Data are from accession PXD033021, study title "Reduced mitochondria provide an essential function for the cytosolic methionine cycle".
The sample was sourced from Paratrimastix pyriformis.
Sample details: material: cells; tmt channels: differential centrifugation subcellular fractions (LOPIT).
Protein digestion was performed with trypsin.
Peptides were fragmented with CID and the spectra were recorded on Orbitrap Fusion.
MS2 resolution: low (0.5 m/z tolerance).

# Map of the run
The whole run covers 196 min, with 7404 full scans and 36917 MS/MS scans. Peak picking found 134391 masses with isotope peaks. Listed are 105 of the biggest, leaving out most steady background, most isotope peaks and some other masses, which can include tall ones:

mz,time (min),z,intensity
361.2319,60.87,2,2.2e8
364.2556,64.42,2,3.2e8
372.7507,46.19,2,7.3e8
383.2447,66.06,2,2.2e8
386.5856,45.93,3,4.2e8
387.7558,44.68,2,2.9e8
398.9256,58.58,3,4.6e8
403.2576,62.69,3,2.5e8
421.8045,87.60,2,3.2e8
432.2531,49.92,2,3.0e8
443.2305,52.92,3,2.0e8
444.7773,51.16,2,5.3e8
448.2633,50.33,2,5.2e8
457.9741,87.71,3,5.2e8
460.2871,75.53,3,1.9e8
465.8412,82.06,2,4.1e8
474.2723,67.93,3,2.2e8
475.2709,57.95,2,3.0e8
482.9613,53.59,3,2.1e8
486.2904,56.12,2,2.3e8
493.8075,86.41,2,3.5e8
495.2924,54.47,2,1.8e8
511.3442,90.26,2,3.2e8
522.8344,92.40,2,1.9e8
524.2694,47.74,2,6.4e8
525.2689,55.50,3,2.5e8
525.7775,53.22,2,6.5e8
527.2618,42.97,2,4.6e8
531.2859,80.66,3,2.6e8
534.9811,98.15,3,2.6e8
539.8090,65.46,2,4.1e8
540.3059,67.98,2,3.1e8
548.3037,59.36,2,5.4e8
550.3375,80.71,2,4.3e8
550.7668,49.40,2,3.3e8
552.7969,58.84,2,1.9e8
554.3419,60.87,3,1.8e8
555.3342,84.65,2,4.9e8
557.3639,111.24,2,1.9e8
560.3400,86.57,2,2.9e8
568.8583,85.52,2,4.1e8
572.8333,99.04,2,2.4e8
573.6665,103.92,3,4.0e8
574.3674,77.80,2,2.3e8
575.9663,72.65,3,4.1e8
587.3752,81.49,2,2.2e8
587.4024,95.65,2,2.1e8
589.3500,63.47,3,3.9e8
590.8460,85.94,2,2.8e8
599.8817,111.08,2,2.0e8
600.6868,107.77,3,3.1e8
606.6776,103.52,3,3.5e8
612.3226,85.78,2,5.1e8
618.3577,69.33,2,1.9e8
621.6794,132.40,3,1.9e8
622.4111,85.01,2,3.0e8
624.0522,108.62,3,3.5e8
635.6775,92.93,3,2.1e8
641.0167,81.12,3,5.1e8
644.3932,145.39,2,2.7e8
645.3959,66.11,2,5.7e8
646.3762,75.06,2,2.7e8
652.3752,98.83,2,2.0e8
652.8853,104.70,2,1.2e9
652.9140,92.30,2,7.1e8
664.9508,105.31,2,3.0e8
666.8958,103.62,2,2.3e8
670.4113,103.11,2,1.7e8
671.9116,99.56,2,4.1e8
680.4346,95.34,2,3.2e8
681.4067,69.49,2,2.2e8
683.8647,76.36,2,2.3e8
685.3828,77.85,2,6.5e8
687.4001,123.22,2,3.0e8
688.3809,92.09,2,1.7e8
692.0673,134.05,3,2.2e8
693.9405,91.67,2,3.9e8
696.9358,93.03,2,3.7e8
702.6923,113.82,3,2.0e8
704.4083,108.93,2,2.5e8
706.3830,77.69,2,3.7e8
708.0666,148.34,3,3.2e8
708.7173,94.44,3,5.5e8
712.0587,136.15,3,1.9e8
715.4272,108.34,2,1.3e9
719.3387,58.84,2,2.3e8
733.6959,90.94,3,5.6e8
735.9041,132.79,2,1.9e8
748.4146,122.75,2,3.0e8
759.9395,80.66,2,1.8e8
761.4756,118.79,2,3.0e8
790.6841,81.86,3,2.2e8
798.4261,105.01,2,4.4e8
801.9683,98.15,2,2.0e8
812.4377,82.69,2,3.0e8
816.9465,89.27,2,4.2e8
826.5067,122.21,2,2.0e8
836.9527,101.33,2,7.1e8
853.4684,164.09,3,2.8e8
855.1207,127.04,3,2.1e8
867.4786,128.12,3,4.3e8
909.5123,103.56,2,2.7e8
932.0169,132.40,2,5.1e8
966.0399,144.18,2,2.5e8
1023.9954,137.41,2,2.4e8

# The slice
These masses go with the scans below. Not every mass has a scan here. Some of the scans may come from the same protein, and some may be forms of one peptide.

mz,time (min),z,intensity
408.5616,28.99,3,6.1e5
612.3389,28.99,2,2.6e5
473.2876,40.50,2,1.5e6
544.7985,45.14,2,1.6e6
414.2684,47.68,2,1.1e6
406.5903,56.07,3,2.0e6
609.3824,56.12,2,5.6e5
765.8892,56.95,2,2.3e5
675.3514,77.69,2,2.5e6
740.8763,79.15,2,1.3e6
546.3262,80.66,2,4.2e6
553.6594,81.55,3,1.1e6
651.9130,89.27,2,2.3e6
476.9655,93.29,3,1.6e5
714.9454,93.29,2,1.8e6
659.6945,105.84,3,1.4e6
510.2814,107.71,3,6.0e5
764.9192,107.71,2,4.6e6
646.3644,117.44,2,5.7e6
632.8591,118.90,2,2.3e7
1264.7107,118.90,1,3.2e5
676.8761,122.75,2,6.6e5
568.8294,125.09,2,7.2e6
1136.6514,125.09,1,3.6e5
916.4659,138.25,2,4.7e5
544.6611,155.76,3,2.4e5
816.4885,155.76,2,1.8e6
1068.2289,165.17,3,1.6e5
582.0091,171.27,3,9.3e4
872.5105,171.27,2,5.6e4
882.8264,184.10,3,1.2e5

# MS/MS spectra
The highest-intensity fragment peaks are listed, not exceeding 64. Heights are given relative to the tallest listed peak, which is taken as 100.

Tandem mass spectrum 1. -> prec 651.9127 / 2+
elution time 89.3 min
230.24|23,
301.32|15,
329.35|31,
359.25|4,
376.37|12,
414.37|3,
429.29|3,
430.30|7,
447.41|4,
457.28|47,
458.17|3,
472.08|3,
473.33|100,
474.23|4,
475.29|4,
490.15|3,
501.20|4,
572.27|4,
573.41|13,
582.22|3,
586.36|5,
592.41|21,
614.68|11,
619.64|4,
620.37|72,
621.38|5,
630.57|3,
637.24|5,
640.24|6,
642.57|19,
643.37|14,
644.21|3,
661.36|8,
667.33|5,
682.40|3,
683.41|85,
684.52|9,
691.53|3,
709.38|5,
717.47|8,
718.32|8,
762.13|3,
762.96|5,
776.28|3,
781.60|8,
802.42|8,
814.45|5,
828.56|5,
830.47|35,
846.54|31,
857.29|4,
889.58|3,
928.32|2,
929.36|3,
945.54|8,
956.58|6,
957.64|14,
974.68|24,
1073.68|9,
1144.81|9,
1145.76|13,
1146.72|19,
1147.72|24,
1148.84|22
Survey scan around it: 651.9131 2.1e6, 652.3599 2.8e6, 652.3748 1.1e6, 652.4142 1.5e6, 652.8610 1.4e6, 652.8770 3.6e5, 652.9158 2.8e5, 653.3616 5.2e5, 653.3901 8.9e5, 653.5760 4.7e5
Top hit: (+229.16)-VQYPLPK(+229.16) 99%
Protein: Aminopeptidase M1-D (PAPYR_6207, A0ABQ8UFP6)
Ions assigned:
m/z 473.33: y2
m/z 683.41: y4
m/z 620.37: b3
m/z 457.28: b2
m/z 830.47: b5
m/z 846.54: y5
m/z 329.35: b1
m/z 974.68: y6
m/z 592.41: a3
m/z 301.32: a1
m/z 957.64: y6-NH3
m/z 376.37: y1
m/z 684.52: y4 13C
m/z 717.47: b4
m/z 956.58: y6-H2O
m/z 828.56: y5-H2O
m/z 621.38: b3 13C
m/z 586.36: y3
m/z 359.25: y1-NH3
m/z 474.23: y2 13C
m/z 458.17: b2 13C
m/z 429.29: a2

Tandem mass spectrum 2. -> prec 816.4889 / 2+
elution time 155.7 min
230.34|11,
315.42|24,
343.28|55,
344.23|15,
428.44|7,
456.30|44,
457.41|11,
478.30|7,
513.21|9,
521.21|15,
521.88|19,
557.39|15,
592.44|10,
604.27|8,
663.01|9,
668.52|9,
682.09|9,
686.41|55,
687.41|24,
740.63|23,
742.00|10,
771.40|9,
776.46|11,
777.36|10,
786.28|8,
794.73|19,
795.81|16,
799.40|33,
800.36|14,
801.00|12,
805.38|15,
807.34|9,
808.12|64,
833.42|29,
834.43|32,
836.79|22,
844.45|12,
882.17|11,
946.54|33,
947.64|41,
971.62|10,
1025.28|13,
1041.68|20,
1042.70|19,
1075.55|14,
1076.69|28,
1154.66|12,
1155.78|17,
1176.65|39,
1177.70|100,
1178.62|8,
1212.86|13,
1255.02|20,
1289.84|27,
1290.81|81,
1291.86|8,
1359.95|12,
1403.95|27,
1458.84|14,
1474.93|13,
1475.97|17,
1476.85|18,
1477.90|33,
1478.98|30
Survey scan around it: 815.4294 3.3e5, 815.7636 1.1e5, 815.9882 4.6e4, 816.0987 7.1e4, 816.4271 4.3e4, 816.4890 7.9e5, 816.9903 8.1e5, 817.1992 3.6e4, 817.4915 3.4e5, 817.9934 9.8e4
Top hit: (+229.16)-LITEIGNALGFVR 99%
Protein: WASH complex subunit 4 (PAPYR_618, A0ABQ8UUT7)
Ions assigned:
m/z 686.41: b4
m/z 343.28: b1
m/z 456.30: b2
m/z 1176.65: y11
m/z 799.40: b5
m/z 946.54: y9
m/z 833.42: y8
m/z 1289.84: y12
m/z 687.41: b4 13C
m/z 1041.68: b8
m/z 557.39: b3
m/z 1075.55: y10
m/z 800.36: b5 13C
m/z 1154.66: b9
m/z 776.46: y7
m/z 457.41: b2 13C
m/z 807.34: precursor-H2O++
m/z 478.30: y4
m/z 428.44: a2

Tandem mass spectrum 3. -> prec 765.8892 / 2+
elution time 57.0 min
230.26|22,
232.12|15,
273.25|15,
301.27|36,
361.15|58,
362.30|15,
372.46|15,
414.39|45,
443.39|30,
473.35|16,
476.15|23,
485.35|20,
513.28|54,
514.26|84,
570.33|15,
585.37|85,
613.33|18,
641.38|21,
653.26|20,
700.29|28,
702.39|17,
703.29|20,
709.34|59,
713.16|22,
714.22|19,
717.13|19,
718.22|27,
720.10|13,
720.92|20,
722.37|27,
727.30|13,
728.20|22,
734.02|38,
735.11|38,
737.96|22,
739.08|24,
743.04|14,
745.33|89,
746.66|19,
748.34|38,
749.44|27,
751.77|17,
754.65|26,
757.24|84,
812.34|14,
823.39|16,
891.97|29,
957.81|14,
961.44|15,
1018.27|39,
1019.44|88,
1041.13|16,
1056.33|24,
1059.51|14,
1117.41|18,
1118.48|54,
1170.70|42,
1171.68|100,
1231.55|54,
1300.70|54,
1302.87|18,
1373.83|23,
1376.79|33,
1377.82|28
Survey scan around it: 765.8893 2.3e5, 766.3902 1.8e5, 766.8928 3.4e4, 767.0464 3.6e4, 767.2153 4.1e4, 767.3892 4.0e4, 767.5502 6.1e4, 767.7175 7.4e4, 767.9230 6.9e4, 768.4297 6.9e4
Top hit: (+229.16)-ALVGAGGGGGEDEGR 99%
Protein: PH domain-containing protein (PAPYR_7521, A0ABQ8UCY3)
Ions assigned:
m/z 757.24: precursor-H2O++
m/z 361.15: y3
m/z 513.28: b3
m/z 414.39: b2
m/z 1170.70: b12
m/z 1018.27: y12
m/z 301.27: b1
m/z 476.15: y4
m/z 641.38: b5
m/z 485.35: a3
m/z 1117.41: y13
m/z 613.33: a5
m/z 961.44: y11
m/z 570.33: b4
m/z 232.12: y2
m/z 273.25: a1
m/z 362.30: y3 13C
m/z 812.34: b8

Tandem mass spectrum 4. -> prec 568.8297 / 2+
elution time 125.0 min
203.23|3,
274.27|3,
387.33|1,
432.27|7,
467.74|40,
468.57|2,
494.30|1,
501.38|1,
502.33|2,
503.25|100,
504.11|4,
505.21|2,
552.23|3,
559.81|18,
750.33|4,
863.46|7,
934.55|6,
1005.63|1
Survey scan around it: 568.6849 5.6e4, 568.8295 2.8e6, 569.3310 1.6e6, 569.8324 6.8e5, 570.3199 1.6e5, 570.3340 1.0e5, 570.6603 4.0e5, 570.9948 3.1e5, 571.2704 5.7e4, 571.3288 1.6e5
Top hit: (+229.16)-FQSSAIAAL 99%
Protein: Histone H3 (PAPYR_2629, A0ABQ8URU0)
Ions assigned:
m/z 559.81: precursor-H2O++
m/z 863.46: b6
m/z 934.55: b7
m/z 750.33: b5
m/z 203.23: y2
m/z 274.27: y3
m/z 1005.63: b8
m/z 387.33: y4

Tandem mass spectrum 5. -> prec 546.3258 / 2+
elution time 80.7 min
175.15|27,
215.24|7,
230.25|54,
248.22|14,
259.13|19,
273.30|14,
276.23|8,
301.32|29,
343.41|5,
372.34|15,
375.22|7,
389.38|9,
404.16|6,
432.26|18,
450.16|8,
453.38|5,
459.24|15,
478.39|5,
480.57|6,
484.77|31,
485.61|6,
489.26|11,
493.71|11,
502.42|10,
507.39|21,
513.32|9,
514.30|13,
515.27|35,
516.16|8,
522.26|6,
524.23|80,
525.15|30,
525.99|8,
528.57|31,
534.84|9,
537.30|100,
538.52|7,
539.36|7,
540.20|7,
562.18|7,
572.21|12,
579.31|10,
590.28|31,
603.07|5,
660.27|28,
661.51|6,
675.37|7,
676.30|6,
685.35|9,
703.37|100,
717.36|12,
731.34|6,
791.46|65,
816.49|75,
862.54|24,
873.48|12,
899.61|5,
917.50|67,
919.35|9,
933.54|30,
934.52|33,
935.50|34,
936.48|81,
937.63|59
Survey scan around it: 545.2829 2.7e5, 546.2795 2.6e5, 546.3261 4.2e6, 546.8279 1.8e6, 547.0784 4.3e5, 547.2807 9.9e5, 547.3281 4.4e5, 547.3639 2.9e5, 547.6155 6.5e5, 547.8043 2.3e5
Top hit: (+229.16)-AMGTLLTR 99%
Protein: WASH complex subunit 4 (PAPYR_618, A0ABQ8UUT7)
Ions assigned:
m/z 537.30: precursor-H2O++
m/z 703.37: b5
m/z 816.49: b6
m/z 917.50: b7
m/z 791.46: y7
m/z 590.28: b4
m/z 301.32: b1
m/z 660.27: y6
m/z 175.15: y1
m/z 259.13: y2-NH3
m/z 432.26: b2
m/z 273.30: a1
m/z 572.21: b4-H2O
m/z 489.26: b3
m/z 502.42: y4
m/z 685.35: b5-H2O
m/z 389.38: y3
m/z 276.23: y2
m/z 675.37: a5
m/z 404.16: a2
m/z 899.61: b7-H2O

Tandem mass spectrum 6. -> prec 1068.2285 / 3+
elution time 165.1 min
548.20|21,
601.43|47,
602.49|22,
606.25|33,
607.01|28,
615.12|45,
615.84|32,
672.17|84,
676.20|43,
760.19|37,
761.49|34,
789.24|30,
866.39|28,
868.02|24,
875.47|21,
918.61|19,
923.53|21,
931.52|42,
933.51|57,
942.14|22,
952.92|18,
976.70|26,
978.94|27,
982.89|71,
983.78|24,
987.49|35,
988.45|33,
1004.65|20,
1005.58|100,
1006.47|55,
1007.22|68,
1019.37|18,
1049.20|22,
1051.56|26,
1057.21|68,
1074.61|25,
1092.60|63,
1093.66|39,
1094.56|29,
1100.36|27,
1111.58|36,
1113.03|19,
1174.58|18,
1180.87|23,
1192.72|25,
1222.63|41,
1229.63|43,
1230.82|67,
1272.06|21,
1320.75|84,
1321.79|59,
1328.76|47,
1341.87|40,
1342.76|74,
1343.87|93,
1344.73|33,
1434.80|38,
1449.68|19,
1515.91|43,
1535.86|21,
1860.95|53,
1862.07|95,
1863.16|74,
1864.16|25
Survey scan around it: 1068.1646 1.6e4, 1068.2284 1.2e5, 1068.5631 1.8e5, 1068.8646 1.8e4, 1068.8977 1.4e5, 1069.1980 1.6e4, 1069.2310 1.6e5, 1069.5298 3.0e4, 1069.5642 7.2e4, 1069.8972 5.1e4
Top hit: (+229.16)-YGLILTDSHLPTQTLEQGMDVLEIMR 99%
Protein: WASH complex subunit 4 (PAPYR_618, A0ABQ8UUT7)
Ions assigned:
m/z 1005.58: b7
m/z 1320.75: y23++ or y11
m/z 672.17: b10++
m/z 1342.76: b10
m/z 1092.60: b8
m/z 1860.95: y16
m/z 1229.63: b9
m/z 1093.66: b8 13C
m/z 987.49: y17++
m/z 615.84: b9++
m/z 1074.61: b8-H2O
m/z 942.14: b15++
m/z 548.20: y4
m/z 1272.06: b21++
m/z 875.47: y7
m/z 1449.68: b24++
m/z 918.61: y24+++
m/z 1174.58: y10-NH3

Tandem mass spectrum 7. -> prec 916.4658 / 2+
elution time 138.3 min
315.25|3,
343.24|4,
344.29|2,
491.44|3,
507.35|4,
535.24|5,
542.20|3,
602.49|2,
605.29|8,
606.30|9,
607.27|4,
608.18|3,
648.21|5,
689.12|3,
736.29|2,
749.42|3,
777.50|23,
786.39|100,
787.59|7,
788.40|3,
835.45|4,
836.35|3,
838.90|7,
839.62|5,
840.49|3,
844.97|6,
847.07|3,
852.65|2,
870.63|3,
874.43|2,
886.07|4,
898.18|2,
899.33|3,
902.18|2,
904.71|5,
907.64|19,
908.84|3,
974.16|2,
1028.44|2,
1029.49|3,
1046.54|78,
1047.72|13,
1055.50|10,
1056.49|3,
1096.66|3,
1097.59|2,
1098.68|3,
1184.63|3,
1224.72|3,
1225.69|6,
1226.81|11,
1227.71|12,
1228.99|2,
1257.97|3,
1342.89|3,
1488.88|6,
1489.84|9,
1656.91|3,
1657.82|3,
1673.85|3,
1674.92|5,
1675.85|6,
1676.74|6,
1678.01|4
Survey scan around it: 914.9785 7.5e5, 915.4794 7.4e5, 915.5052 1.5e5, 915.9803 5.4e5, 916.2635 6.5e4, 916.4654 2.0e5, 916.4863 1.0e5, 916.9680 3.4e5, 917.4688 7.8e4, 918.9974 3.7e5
Top hit: (+229.16)-TGFLEPGDPFFGYR 99%
Protein: RNA ligase (PAPYR_4168, A0ABQ8UKN3)
Ions assigned:
m/z 786.39: y6
m/z 1046.54: b8
m/z 777.50: b5
m/z 907.64: precursor-H2O++
m/z 1047.72: b8 13C
m/z 1055.50: y9
m/z 535.24: b3
m/z 507.35: a3
m/z 1184.63: y10
m/z 1056.49: y9 13C
m/z 1657.82: b13
m/z 542.20: y4
m/z 749.42: a5
m/z 874.43: b6
m/z 1028.44: b8-H2O

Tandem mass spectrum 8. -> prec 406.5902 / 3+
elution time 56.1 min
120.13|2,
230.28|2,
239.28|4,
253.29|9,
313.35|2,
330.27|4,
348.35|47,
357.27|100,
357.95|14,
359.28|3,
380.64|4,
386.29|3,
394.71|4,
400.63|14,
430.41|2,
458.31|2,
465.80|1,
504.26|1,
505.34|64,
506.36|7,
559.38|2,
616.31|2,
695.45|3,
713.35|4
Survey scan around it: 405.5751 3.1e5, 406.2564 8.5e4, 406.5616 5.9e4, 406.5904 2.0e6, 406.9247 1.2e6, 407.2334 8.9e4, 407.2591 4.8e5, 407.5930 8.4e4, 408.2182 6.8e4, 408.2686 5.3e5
Top hit: FK(+229.16)PGTVALR 99%
Protein: Histone H3 (PAPYR_2629, A0ABQ8URU0)
Ions assigned:
m/z 357.27: y7++
m/z 505.34: b2
m/z 348.35: y7-H2O++
m/z 400.63: precursor-H2O+++
m/z 253.29: b2++
m/z 506.36: b2 13C
m/z 713.35: y7
m/z 380.64: b5++
m/z 330.27: b4++
m/z 695.45: y7-H2O
m/z 359.28: y3
m/z 458.31: y4
m/z 616.31: y6
m/z 430.41: b6++
m/z 559.38: y5

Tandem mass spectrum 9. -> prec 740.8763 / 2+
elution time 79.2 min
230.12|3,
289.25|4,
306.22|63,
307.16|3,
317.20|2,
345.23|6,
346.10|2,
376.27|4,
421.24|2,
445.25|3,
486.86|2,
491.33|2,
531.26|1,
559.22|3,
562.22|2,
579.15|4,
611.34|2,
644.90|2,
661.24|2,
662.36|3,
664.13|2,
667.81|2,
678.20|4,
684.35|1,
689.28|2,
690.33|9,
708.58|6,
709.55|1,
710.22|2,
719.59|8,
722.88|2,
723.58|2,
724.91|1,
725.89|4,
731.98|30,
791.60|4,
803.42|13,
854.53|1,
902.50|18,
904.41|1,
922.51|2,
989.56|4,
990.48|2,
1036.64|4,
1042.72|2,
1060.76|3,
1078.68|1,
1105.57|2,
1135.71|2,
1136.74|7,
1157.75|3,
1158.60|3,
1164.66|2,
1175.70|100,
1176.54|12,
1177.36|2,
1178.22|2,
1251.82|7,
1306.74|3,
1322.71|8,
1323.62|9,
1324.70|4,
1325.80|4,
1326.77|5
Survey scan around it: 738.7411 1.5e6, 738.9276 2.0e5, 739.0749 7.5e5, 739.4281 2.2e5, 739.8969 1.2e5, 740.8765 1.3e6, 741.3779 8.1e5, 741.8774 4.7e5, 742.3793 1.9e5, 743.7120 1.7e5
Top hit: (+229.16)-SQNMLVSADMR 95%
Protein: Serine/threonine-protein kinase EDR1 (PAPYR_1364, A0ABQ8UST4)
Ions assigned:
m/z 1175.70: b9
m/z 306.22: y2
m/z 731.98: precursor-H2O++
m/z 902.50: b6
m/z 803.42: b5
m/z 1176.54: b9 13C
m/z 690.33: b4
m/z 791.60: y7
m/z 1036.64: y9
m/z 678.20: y6
m/z 989.56: b7
m/z 579.15: y5
m/z 1060.76: b8
m/z 1306.74: b10
m/z 559.22: b3
m/z 1158.60: b9-NH3
m/z 662.36: a4
m/z 445.25: b2
m/z 1157.75: b9-H2O
m/z 922.51: y8
m/z 562.22: y5-NH3
m/z 661.24: y6-NH3
m/z 1042.72: b8-H2O
m/z 990.48: b7 13C
m/z 421.24: y3

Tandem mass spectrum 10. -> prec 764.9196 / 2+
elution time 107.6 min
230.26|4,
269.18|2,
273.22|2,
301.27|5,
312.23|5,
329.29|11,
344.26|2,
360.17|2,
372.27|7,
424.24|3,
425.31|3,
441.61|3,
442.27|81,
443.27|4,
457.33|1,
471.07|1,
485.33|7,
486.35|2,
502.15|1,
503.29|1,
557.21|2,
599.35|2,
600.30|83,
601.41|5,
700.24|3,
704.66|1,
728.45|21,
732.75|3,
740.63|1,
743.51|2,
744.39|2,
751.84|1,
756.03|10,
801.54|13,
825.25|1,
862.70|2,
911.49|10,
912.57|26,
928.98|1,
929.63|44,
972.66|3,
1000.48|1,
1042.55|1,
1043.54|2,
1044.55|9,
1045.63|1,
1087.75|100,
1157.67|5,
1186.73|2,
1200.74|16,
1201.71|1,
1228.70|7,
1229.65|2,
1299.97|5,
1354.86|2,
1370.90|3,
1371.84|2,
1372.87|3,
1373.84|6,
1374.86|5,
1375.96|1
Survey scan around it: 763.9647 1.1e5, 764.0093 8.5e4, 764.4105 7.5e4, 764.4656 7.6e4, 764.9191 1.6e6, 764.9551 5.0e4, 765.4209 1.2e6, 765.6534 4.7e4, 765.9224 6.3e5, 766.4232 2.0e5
Top hit: (+229.16)-AALDQPFDIPGR 99%
Protein: WASH complex subunit 4 (PAPYR_618, A0ABQ8UUT7)
Ions assigned:
m/z 1087.75: b8
m/z 600.30: b4
m/z 442.27: y4
m/z 929.63: y8
m/z 912.57: y8-NH3
m/z 728.45: b5
m/z 1200.74: b9
m/z 801.54: y7
m/z 329.29: y3
m/z 756.03: precursor-H2O++
m/z 911.49: y8-H2O
m/z 1044.55: y9
m/z 485.33: b3
m/z 1228.70: y11
m/z 372.27: b2
m/z 312.23: y3-NH3
m/z 1157.67: y10
m/z 601.41: b4 13C
m/z 301.27: b1
m/z 443.27: y4 13C
m/z 424.24: y4-H2O
m/z 972.66: b7
m/z 486.35: b3 13C
m/z 1229.65: y11 13C
m/z 1201.71: b9 13C
m/z 1045.63: y9 13C

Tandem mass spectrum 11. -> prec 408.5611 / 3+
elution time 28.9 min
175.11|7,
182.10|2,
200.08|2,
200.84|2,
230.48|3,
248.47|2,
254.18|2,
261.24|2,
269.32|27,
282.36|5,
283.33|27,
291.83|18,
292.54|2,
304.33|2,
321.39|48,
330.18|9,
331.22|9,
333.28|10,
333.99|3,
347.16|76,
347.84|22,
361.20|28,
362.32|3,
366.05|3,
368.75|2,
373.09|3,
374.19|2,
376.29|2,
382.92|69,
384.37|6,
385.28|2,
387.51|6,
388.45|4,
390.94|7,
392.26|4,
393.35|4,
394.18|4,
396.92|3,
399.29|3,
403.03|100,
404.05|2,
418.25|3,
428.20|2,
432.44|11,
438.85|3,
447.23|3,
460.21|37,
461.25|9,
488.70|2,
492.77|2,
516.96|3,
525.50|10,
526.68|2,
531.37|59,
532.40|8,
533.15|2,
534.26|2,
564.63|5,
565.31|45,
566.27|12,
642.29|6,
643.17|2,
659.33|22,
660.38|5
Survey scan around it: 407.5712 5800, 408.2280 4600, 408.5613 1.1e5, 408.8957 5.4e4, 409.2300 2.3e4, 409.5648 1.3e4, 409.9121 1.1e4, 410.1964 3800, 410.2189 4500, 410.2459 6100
Top hit: (+229.16)-TPHQAVGER 99%
Protein: WASH complex subunit 4 (PAPYR_618, A0ABQ8UUT7)
Ions assigned:
m/z 347.16: b4++
m/z 382.92: b5++
m/z 531.37: y5
m/z 565.31: b3
m/z 460.21: y4
m/z 361.20: y3
m/z 283.33: b3++
m/z 659.33: y6
m/z 566.27: b3 13C
m/z 432.44: b6++
m/z 525.50: b8++
m/z 330.18: y6++
m/z 461.25: y4 13C
m/z 532.40: y5 13C
m/z 175.11: y1
m/z 660.38: y6 13C
m/z 362.32: y3 13C
m/z 447.23: y8++
m/z 428.20: b2

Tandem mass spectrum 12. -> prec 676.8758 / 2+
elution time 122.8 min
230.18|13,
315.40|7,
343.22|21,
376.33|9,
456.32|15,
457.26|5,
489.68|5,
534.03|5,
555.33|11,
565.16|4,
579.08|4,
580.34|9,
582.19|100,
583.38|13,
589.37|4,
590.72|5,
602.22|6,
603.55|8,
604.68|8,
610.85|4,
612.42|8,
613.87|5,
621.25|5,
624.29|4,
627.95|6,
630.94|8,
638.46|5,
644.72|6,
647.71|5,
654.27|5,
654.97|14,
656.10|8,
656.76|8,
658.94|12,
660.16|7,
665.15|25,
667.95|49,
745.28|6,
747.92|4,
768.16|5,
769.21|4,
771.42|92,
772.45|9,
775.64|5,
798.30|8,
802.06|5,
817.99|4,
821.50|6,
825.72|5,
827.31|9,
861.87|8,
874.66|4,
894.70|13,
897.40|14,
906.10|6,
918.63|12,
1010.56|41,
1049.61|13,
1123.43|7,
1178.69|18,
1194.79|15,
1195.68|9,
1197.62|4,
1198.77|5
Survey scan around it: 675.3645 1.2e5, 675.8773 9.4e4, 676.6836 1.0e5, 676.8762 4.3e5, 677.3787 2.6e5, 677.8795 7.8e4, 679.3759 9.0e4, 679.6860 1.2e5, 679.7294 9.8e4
Top hit: (+229.16)-IIVTDFMER 99%
Protein: Serine/threonine-protein kinase EDR1 (PAPYR_1364, A0ABQ8UST4)
Ions assigned:
m/z 582.19: y4
m/z 771.42: b5
m/z 667.95: precursor-H2O++
m/z 1010.56: y8
m/z 343.22: b1
m/z 1178.69: b8
m/z 456.32: b2
m/z 897.40: y7
m/z 1049.61: b7
m/z 583.38: y4 13C
m/z 918.63: b6
m/z 555.33: b3
m/z 772.45: b5 13C
m/z 798.30: y6
m/z 315.40: a1
m/z 457.26: b2 13C
m/z 638.46: b4-H2O
m/z 565.16: y4-NH3

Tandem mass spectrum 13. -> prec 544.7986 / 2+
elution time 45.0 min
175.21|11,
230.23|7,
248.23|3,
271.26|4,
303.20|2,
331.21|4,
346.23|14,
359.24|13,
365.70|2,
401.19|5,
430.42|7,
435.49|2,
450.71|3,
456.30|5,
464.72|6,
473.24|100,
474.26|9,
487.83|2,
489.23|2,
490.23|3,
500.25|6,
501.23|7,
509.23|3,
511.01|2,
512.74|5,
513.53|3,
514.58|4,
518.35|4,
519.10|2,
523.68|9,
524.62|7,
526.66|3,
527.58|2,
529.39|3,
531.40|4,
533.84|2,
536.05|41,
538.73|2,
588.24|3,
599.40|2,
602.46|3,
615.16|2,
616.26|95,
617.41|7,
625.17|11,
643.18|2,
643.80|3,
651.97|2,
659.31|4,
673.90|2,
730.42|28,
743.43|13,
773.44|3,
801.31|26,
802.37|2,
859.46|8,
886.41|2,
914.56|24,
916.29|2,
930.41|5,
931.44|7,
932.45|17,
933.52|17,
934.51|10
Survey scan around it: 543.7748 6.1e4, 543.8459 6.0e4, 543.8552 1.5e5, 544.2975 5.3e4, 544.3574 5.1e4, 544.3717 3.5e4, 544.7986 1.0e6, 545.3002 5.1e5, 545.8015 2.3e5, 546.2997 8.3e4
Top hit: (+229.16)-EAADNALR 99%
Protein: Serine/threonine-protein kinase EDR1 (PAPYR_1364, A0ABQ8UST4)
Ions assigned:
m/z 473.24: y4
m/z 616.26: b4
m/z 536.05: precursor-H2O++
m/z 730.42: y7 or b5
m/z 801.31: b6
m/z 914.56: b7
m/z 359.24: b1 or y3
m/z 175.21: y1
m/z 474.26: y4 13C
m/z 430.42: b2
m/z 501.23: b3
m/z 617.41: b4 13C
m/z 456.30: y4-NH3
m/z 331.21: a1
m/z 659.31: y6
m/z 271.26: y2-NH3
m/z 773.44: a6
m/z 802.37: b6 13C

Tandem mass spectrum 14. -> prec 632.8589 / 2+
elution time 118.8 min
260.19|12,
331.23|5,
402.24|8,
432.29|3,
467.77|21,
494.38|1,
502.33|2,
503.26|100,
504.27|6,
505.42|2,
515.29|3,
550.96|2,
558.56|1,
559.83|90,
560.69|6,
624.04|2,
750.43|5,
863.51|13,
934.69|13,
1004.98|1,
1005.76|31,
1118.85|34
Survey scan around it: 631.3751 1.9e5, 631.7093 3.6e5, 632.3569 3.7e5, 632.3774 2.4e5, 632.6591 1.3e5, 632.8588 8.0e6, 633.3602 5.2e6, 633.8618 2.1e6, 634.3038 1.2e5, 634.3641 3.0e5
Against scan 4, this peptide measures about 128.06 Da heavier. Shared peaks include scan 4's b5, b6, b7 and b8. Shifted by that mass: scan 4's y2 to 331.23 (y3 here), y3 to 402.24 (y4 here), y4 to 515.29 (y5 here).
Top hit: (+229.16)-FQSSAIAALQ 99%
Protein: Histone H3 (PAPYR_2629, A0ABQ8URU0)
Ions assigned:
m/z 1118.85: b9
m/z 1005.76: b8
m/z 863.51: b6
m/z 934.69: b7
m/z 260.19: y2
m/z 402.24: y4
m/z 331.23: y3
m/z 750.43: b5
m/z 515.29: y5
m/z 624.04: precursor-H2O++

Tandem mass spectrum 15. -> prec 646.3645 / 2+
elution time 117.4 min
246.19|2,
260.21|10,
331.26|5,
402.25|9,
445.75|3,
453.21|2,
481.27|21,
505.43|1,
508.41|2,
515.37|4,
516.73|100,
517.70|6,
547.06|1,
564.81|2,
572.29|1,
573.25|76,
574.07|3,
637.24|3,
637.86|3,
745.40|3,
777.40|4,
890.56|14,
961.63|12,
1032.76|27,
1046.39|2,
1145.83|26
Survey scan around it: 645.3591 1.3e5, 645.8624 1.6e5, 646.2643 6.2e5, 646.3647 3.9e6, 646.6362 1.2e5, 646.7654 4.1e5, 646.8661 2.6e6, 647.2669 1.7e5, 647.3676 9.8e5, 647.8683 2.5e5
Top hit: (+229.16)-FQSNAIAALQ 99%
Protein: a variant or close relative of Histone H3 (PAPYR_2629, A0ABQ8URU0)
Ions assigned:
m/z 1032.76: b8
m/z 1145.83: b9
m/z 890.56: b6
m/z 961.63: b7
m/z 260.21: y2
m/z 402.25: y4
m/z 331.26: y3
m/z 515.37: y5
m/z 777.40: b5
m/z 637.24: precursor-H2O++
m/z 505.43: b2

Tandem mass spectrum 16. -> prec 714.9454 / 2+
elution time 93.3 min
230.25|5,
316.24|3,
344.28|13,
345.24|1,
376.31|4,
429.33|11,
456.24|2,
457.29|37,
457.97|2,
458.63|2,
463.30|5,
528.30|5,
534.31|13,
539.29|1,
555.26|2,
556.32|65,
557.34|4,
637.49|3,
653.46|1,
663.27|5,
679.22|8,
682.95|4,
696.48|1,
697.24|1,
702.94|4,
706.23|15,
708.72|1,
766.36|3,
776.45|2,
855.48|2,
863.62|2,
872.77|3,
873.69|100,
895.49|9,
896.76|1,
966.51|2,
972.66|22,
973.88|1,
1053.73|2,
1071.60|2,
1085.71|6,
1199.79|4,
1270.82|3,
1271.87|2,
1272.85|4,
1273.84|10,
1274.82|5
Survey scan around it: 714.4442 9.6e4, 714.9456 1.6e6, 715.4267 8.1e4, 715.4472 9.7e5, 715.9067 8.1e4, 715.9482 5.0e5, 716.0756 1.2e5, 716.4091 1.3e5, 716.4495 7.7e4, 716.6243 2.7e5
Top hit: (+229.16)-NIVPLEASK(+229.16) 99%
Protein: tRNA-dihydrouridine(47) synthase [NAD(P)(+)] (PAPYR_9783, A0ABQ8UD54)
Ions assigned:
m/z 873.69: y6
m/z 556.32: b3
m/z 457.29: b2
m/z 972.66: y7
m/z 706.23: precursor-H2O++
m/z 344.28: b1
m/z 534.31: y3
m/z 429.33: a2
m/z 895.49: b6
m/z 1085.71: y8
m/z 528.30: a3
m/z 663.27: y4
m/z 463.30: y2
m/z 376.31: y1
m/z 557.34: b3 13C
m/z 766.36: b5
m/z 316.24: a1
m/z 1053.73: b8
m/z 855.48: y6-H2O
m/z 776.45: y5
m/z 653.46: b4
m/z 539.29: b3-NH3

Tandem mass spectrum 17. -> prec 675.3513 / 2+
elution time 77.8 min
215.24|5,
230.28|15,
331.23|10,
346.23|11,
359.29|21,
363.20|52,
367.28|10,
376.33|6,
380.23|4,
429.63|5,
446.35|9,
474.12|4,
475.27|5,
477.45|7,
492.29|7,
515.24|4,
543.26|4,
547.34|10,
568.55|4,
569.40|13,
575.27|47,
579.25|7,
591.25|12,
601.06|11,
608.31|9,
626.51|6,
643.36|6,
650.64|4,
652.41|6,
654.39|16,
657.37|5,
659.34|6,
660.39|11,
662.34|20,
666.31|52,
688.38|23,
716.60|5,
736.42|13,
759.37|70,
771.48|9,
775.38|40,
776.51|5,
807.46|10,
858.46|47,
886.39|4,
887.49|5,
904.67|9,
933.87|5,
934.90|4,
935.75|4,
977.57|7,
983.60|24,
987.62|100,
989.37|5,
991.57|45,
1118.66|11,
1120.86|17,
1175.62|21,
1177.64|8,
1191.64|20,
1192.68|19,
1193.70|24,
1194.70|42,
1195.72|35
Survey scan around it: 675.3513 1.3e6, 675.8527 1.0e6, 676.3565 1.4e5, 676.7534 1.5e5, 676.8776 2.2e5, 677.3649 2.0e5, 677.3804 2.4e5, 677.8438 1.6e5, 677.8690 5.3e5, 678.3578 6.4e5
Top hit: (+229.16)-ESELAVEMGR 99%
Protein: WASH complex subunit 4 (PAPYR_618, A0ABQ8UUT7)
Ions assigned:
m/z 987.62: b7
m/z 759.37: b5
m/z 666.31: precursor-H2O++
m/z 363.20: y3
m/z 575.27: b3
m/z 858.46: b6
m/z 991.57: y9
m/z 775.38: y7
m/z 688.38: b4
m/z 1175.62: b9
m/z 359.29: b1
m/z 662.34: y6
m/z 591.25: y5
m/z 660.39: a4
m/z 346.23: y3-NH3
m/z 1118.66: b8
m/z 547.34: a3
m/z 331.23: a1
m/z 446.35: b2
m/z 492.29: y4
m/z 475.27: y4-NH3
m/z 887.49: y8-NH3
m/z 776.51: y7 13C
m/z 886.39: y8-H2O

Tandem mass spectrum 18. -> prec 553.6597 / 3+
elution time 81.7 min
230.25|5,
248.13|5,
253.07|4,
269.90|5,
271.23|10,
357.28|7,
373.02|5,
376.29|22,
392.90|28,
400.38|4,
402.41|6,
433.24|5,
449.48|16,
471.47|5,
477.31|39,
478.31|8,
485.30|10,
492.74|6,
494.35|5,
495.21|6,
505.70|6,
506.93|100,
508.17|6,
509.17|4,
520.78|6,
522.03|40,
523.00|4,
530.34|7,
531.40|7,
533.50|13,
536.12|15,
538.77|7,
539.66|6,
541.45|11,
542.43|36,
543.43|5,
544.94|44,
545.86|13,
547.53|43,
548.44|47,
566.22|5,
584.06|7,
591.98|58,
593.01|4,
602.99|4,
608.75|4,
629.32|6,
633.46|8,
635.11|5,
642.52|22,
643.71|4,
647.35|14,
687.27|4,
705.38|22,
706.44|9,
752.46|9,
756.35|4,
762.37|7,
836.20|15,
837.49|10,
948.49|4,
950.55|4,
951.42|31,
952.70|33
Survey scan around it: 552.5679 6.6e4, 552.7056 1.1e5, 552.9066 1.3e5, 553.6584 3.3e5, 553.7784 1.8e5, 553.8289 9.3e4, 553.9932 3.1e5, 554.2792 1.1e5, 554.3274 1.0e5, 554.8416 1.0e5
Top hit: (+229.16)-QAHFALDVATK(+229.16) 98%
Protein: Aminopeptidase (PAPYR_6119, A0ABQ8UIX4)
Ions assigned:
m/z 506.93: b7++
m/z 591.98: b9++
m/z 548.44: y3
m/z 547.53: y8++
m/z 477.31: y2
m/z 392.90: b5++
m/z 642.52: b10++ or y10-H2O++
m/z 376.29: y1
m/z 449.48: b6++
m/z 647.35: y4
m/z 478.31: y2 13C
m/z 762.37: y5
m/z 530.34: y3-H2O
m/z 566.22: b3

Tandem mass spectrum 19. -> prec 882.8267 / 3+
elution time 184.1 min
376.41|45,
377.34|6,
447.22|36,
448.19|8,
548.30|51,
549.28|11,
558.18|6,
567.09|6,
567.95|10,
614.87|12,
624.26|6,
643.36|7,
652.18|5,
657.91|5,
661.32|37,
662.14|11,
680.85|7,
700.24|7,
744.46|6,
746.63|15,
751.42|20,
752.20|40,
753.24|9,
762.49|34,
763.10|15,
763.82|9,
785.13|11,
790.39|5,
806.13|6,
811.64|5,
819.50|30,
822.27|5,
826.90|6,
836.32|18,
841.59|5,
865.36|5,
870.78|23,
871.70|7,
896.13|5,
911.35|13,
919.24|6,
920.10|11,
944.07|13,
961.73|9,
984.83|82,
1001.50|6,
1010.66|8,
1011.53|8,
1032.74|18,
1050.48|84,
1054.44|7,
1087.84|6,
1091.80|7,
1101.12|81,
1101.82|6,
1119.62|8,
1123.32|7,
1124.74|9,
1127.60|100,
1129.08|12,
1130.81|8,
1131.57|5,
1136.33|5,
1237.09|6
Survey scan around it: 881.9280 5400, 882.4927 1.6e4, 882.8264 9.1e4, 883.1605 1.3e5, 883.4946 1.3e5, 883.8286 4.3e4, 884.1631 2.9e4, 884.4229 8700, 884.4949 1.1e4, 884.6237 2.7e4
Top hit: (+229.16)-YC(+57.02)VVPALTINYIDSFLTAK(+229.16) 99%
Protein: WASH complex subunit 4 (PAPYR_618, A0ABQ8UUT7)
Ions assigned:
m/z 1127.60: y18++
m/z 1050.48: b16++
m/z 984.83: b15-H2O++
m/z 548.30: y3
m/z 376.41: y1
m/z 661.32: y4
m/z 447.22: y2
m/z 762.49: b11++
m/z 751.42: b4
m/z 1032.74: b7
m/z 614.87: b9-H2O++
m/z 662.14: y4 13C
m/z 549.28: y3 13C
m/z 920.10: b14++
m/z 1010.66: y7
m/z 448.19: y2 13C
m/z 643.36: y4-H2O
m/z 680.85: b10++
m/z 377.34: y1 13C
m/z 652.18: b3
m/z 790.39: y5-H2O
m/z 1136.33: b18++

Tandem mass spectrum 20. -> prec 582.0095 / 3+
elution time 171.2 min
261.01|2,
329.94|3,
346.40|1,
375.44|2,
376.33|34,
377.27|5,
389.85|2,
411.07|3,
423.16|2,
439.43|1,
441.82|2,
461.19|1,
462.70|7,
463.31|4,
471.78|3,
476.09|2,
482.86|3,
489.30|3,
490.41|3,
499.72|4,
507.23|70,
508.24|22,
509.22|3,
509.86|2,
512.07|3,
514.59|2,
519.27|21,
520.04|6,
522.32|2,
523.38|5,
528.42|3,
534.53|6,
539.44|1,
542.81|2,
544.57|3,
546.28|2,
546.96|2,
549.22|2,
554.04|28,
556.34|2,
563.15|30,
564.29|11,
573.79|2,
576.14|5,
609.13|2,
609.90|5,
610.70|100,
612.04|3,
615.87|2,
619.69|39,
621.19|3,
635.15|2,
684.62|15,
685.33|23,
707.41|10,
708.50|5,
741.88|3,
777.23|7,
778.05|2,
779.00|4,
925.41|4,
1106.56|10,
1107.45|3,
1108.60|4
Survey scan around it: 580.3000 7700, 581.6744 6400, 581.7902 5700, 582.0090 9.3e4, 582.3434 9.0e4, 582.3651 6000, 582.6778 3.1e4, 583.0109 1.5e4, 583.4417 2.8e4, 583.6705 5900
Top hit: (+229.16)-EYLAAFLSLMK(+229.16) 99%
Protein: Serine/threonine-protein kinase EDR1 (PAPYR_1364, A0ABQ8UST4)
Ions assigned:
m/z 610.70: b9-H2O++
m/z 507.23: y2
m/z 619.69: b9++
m/z 376.33: y1
m/z 563.15: b8++
m/z 554.04: b8-H2O++
m/z 685.33: b10++
m/z 508.24: y2 13C
m/z 519.27: b7++
m/z 1106.56: b8-H2O
m/z 707.41: y4
m/z 462.70: b6++
m/z 377.27: y1 13C
m/z 708.50: y4 13C
m/z 612.04: y9++
m/z 489.30: y2-H2O
m/z 1107.45: b8-H2O 13C

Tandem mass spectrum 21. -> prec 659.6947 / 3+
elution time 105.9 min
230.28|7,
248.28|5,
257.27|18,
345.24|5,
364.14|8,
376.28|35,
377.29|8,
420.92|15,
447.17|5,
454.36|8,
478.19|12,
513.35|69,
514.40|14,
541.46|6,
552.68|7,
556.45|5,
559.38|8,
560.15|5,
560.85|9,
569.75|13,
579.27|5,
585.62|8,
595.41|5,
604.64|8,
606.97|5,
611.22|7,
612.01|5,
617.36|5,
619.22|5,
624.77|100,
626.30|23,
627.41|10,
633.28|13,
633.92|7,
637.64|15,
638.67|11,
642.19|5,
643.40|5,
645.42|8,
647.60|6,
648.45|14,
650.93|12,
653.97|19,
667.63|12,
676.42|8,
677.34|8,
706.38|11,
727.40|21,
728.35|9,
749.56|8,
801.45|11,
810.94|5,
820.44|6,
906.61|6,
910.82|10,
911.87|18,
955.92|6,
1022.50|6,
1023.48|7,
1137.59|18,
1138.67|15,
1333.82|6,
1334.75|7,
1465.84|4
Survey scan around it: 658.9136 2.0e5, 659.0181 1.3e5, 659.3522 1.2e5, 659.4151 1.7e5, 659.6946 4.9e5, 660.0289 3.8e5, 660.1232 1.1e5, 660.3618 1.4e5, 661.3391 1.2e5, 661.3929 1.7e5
Top hit: (+229.16)-DITFNSDDLTIHK(+229.16) 99%
Protein: Aminopeptidase M1-D (PAPYR_6207, A0ABQ8UFP6)
Ions assigned:
m/z 513.35: y2
m/z 376.28: y1
m/z 626.30: y3 or b9++
m/z 727.40: y4
m/z 653.97: precursor-H2O+++
m/z 1137.59: b8
m/z 257.27: y2++
m/z 420.92: y5++
m/z 1138.67: b8 13C
m/z 514.40: y2 13C
m/z 569.75: b8++
m/z 478.19: y6++
m/z 801.45: b12++
m/z 706.38: b4
m/z 728.35: y4 13C
m/z 364.14: y4++
m/z 377.29: y1 13C
m/z 559.38: b3
m/z 454.36: b6++
m/z 676.42: b10++
m/z 1022.50: b7
m/z 820.44: b5
m/z 579.27: y8++
m/z 345.24: b1

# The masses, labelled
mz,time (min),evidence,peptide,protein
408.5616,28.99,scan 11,(+229.16)-TPHQAVGER,WASH complex subunit 4 (A0ABQ8UUT7)
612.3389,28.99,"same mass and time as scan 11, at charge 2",(+229.16)-TPHQAVGER,WASH complex subunit 4 (A0ABQ8UUT7)
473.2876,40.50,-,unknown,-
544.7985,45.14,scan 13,(+229.16)-EAADNALR,Serine/threonine-protein kinase EDR1 (A0ABQ8UST4)
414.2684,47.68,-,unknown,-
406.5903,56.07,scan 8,FK(+229.16)PGTVALR,Histone H3 (A0ABQ8URU0)
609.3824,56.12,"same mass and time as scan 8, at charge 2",FK(+229.16)PGTVALR,Histone H3 (A0ABQ8URU0)
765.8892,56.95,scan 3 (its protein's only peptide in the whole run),(+229.16)-ALVGAGGGGGEDEGR,PH domain-containing protein (A0ABQ8UCY3) (rests on one peptide)
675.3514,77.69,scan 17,(+229.16)-ESELAVEMGR,WASH complex subunit 4 (A0ABQ8UUT7)
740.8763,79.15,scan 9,(+229.16)-SQNMLVSADMR,Serine/threonine-protein kinase EDR1 (A0ABQ8UST4)
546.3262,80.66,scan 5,(+229.16)-AMGTLLTR,WASH complex subunit 4 (A0ABQ8UUT7)
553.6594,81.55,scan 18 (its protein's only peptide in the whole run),(+229.16)-QAHFALDVATK(+229.16),Aminopeptidase (A0ABQ8UIX4) (rests on one peptide)
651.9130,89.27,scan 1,(+229.16)-VQYPLPK(+229.16),Aminopeptidase M1-D (A0ABQ8UFP6)
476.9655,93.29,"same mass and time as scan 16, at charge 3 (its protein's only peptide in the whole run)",(+229.16)-NIVPLEASK(+229.16),tRNA-dihydrouridine(47) synthase [NAD(P)(+)] (A0ABQ8UD54) (rests on one peptide)
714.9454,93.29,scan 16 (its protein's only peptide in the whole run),(+229.16)-NIVPLEASK(+229.16),tRNA-dihydrouridine(47) synthase [NAD(P)(+)] (A0ABQ8UD54) (rests on one peptide)
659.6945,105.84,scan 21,(+229.16)-DITFNSDDLTIHK(+229.16),Aminopeptidase M1-D (A0ABQ8UFP6)
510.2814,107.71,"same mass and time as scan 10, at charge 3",(+229.16)-AALDQPFDIPGR,WASH complex subunit 4 (A0ABQ8UUT7)
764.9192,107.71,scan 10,(+229.16)-AALDQPFDIPGR,WASH complex subunit 4 (A0ABQ8UUT7)
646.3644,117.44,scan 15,(+229.16)-FQSNAIAALQ,a variant or close relative of Histone H3 (A0ABQ8URU0)
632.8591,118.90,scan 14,(+229.16)-FQSSAIAALQ,Histone H3 (A0ABQ8URU0)
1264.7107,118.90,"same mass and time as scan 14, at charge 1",(+229.16)-FQSSAIAALQ,Histone H3 (A0ABQ8URU0)
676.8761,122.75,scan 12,(+229.16)-IIVTDFMER,Serine/threonine-protein kinase EDR1 (A0ABQ8UST4)
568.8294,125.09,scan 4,(+229.16)-FQSSAIAAL,Histone H3 (A0ABQ8URU0)
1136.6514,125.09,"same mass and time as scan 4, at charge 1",(+229.16)-FQSSAIAAL,Histone H3 (A0ABQ8URU0)
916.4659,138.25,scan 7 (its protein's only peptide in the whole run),(+229.16)-TGFLEPGDPFFGYR,RNA ligase (A0ABQ8UKN3) (rests on one peptide)
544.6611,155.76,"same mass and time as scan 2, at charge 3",(+229.16)-LITEIGNALGFVR,WASH complex subunit 4 (A0ABQ8UUT7)
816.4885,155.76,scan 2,(+229.16)-LITEIGNALGFVR,WASH complex subunit 4 (A0ABQ8UUT7)
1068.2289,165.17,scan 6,(+229.16)-YGLILTDSHLPTQTLEQGMDVLEIMR,WASH complex subunit 4 (A0ABQ8UUT7)
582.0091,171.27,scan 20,(+229.16)-EYLAAFLSLMK(+229.16),Serine/threonine-protein kinase EDR1 (A0ABQ8UST4)
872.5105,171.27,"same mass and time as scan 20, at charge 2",(+229.16)-EYLAAFLSLMK(+229.16),Serine/threonine-protein kinase EDR1 (A0ABQ8UST4)
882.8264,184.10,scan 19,(+229.16)-YC(+57.02)VVPALTINYIDSFLTAK(+229.16),WASH complex subunit 4 (A0ABQ8UUT7)

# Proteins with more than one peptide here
- Scans 1 and 21: 2 peptides of Aminopeptidase M1-D (PAPYR_6207, A0ABQ8UFP6). These scans cover residues 108-120 and 309-315 of its 1061 residues.
- Scans 2, 5, 6, 10, 11, 17 and 19: 7 peptides of WASH complex subunit 4 (PAPYR_618, A0ABQ8UUT7). These scans cover residues 146-155, 278-289, 305-312, 440-448, 770-795, 924-936 and 1022-1040 of its 1177 residues.
- Scans 4, 8, 14 and 15: 4 peptides of Histone H3 (PAPYR_2629, A0ABQ8URU0) or of its close relatives.
- Scans 9, 12, 13 and 20: 4 peptides of Serine/threonine-protein kinase EDR1 (PAPYR_1364, A0ABQ8UST4). These scans cover residues 170-180, 262-269, 1835-1843 and 1890-1900 of its 3339 residues.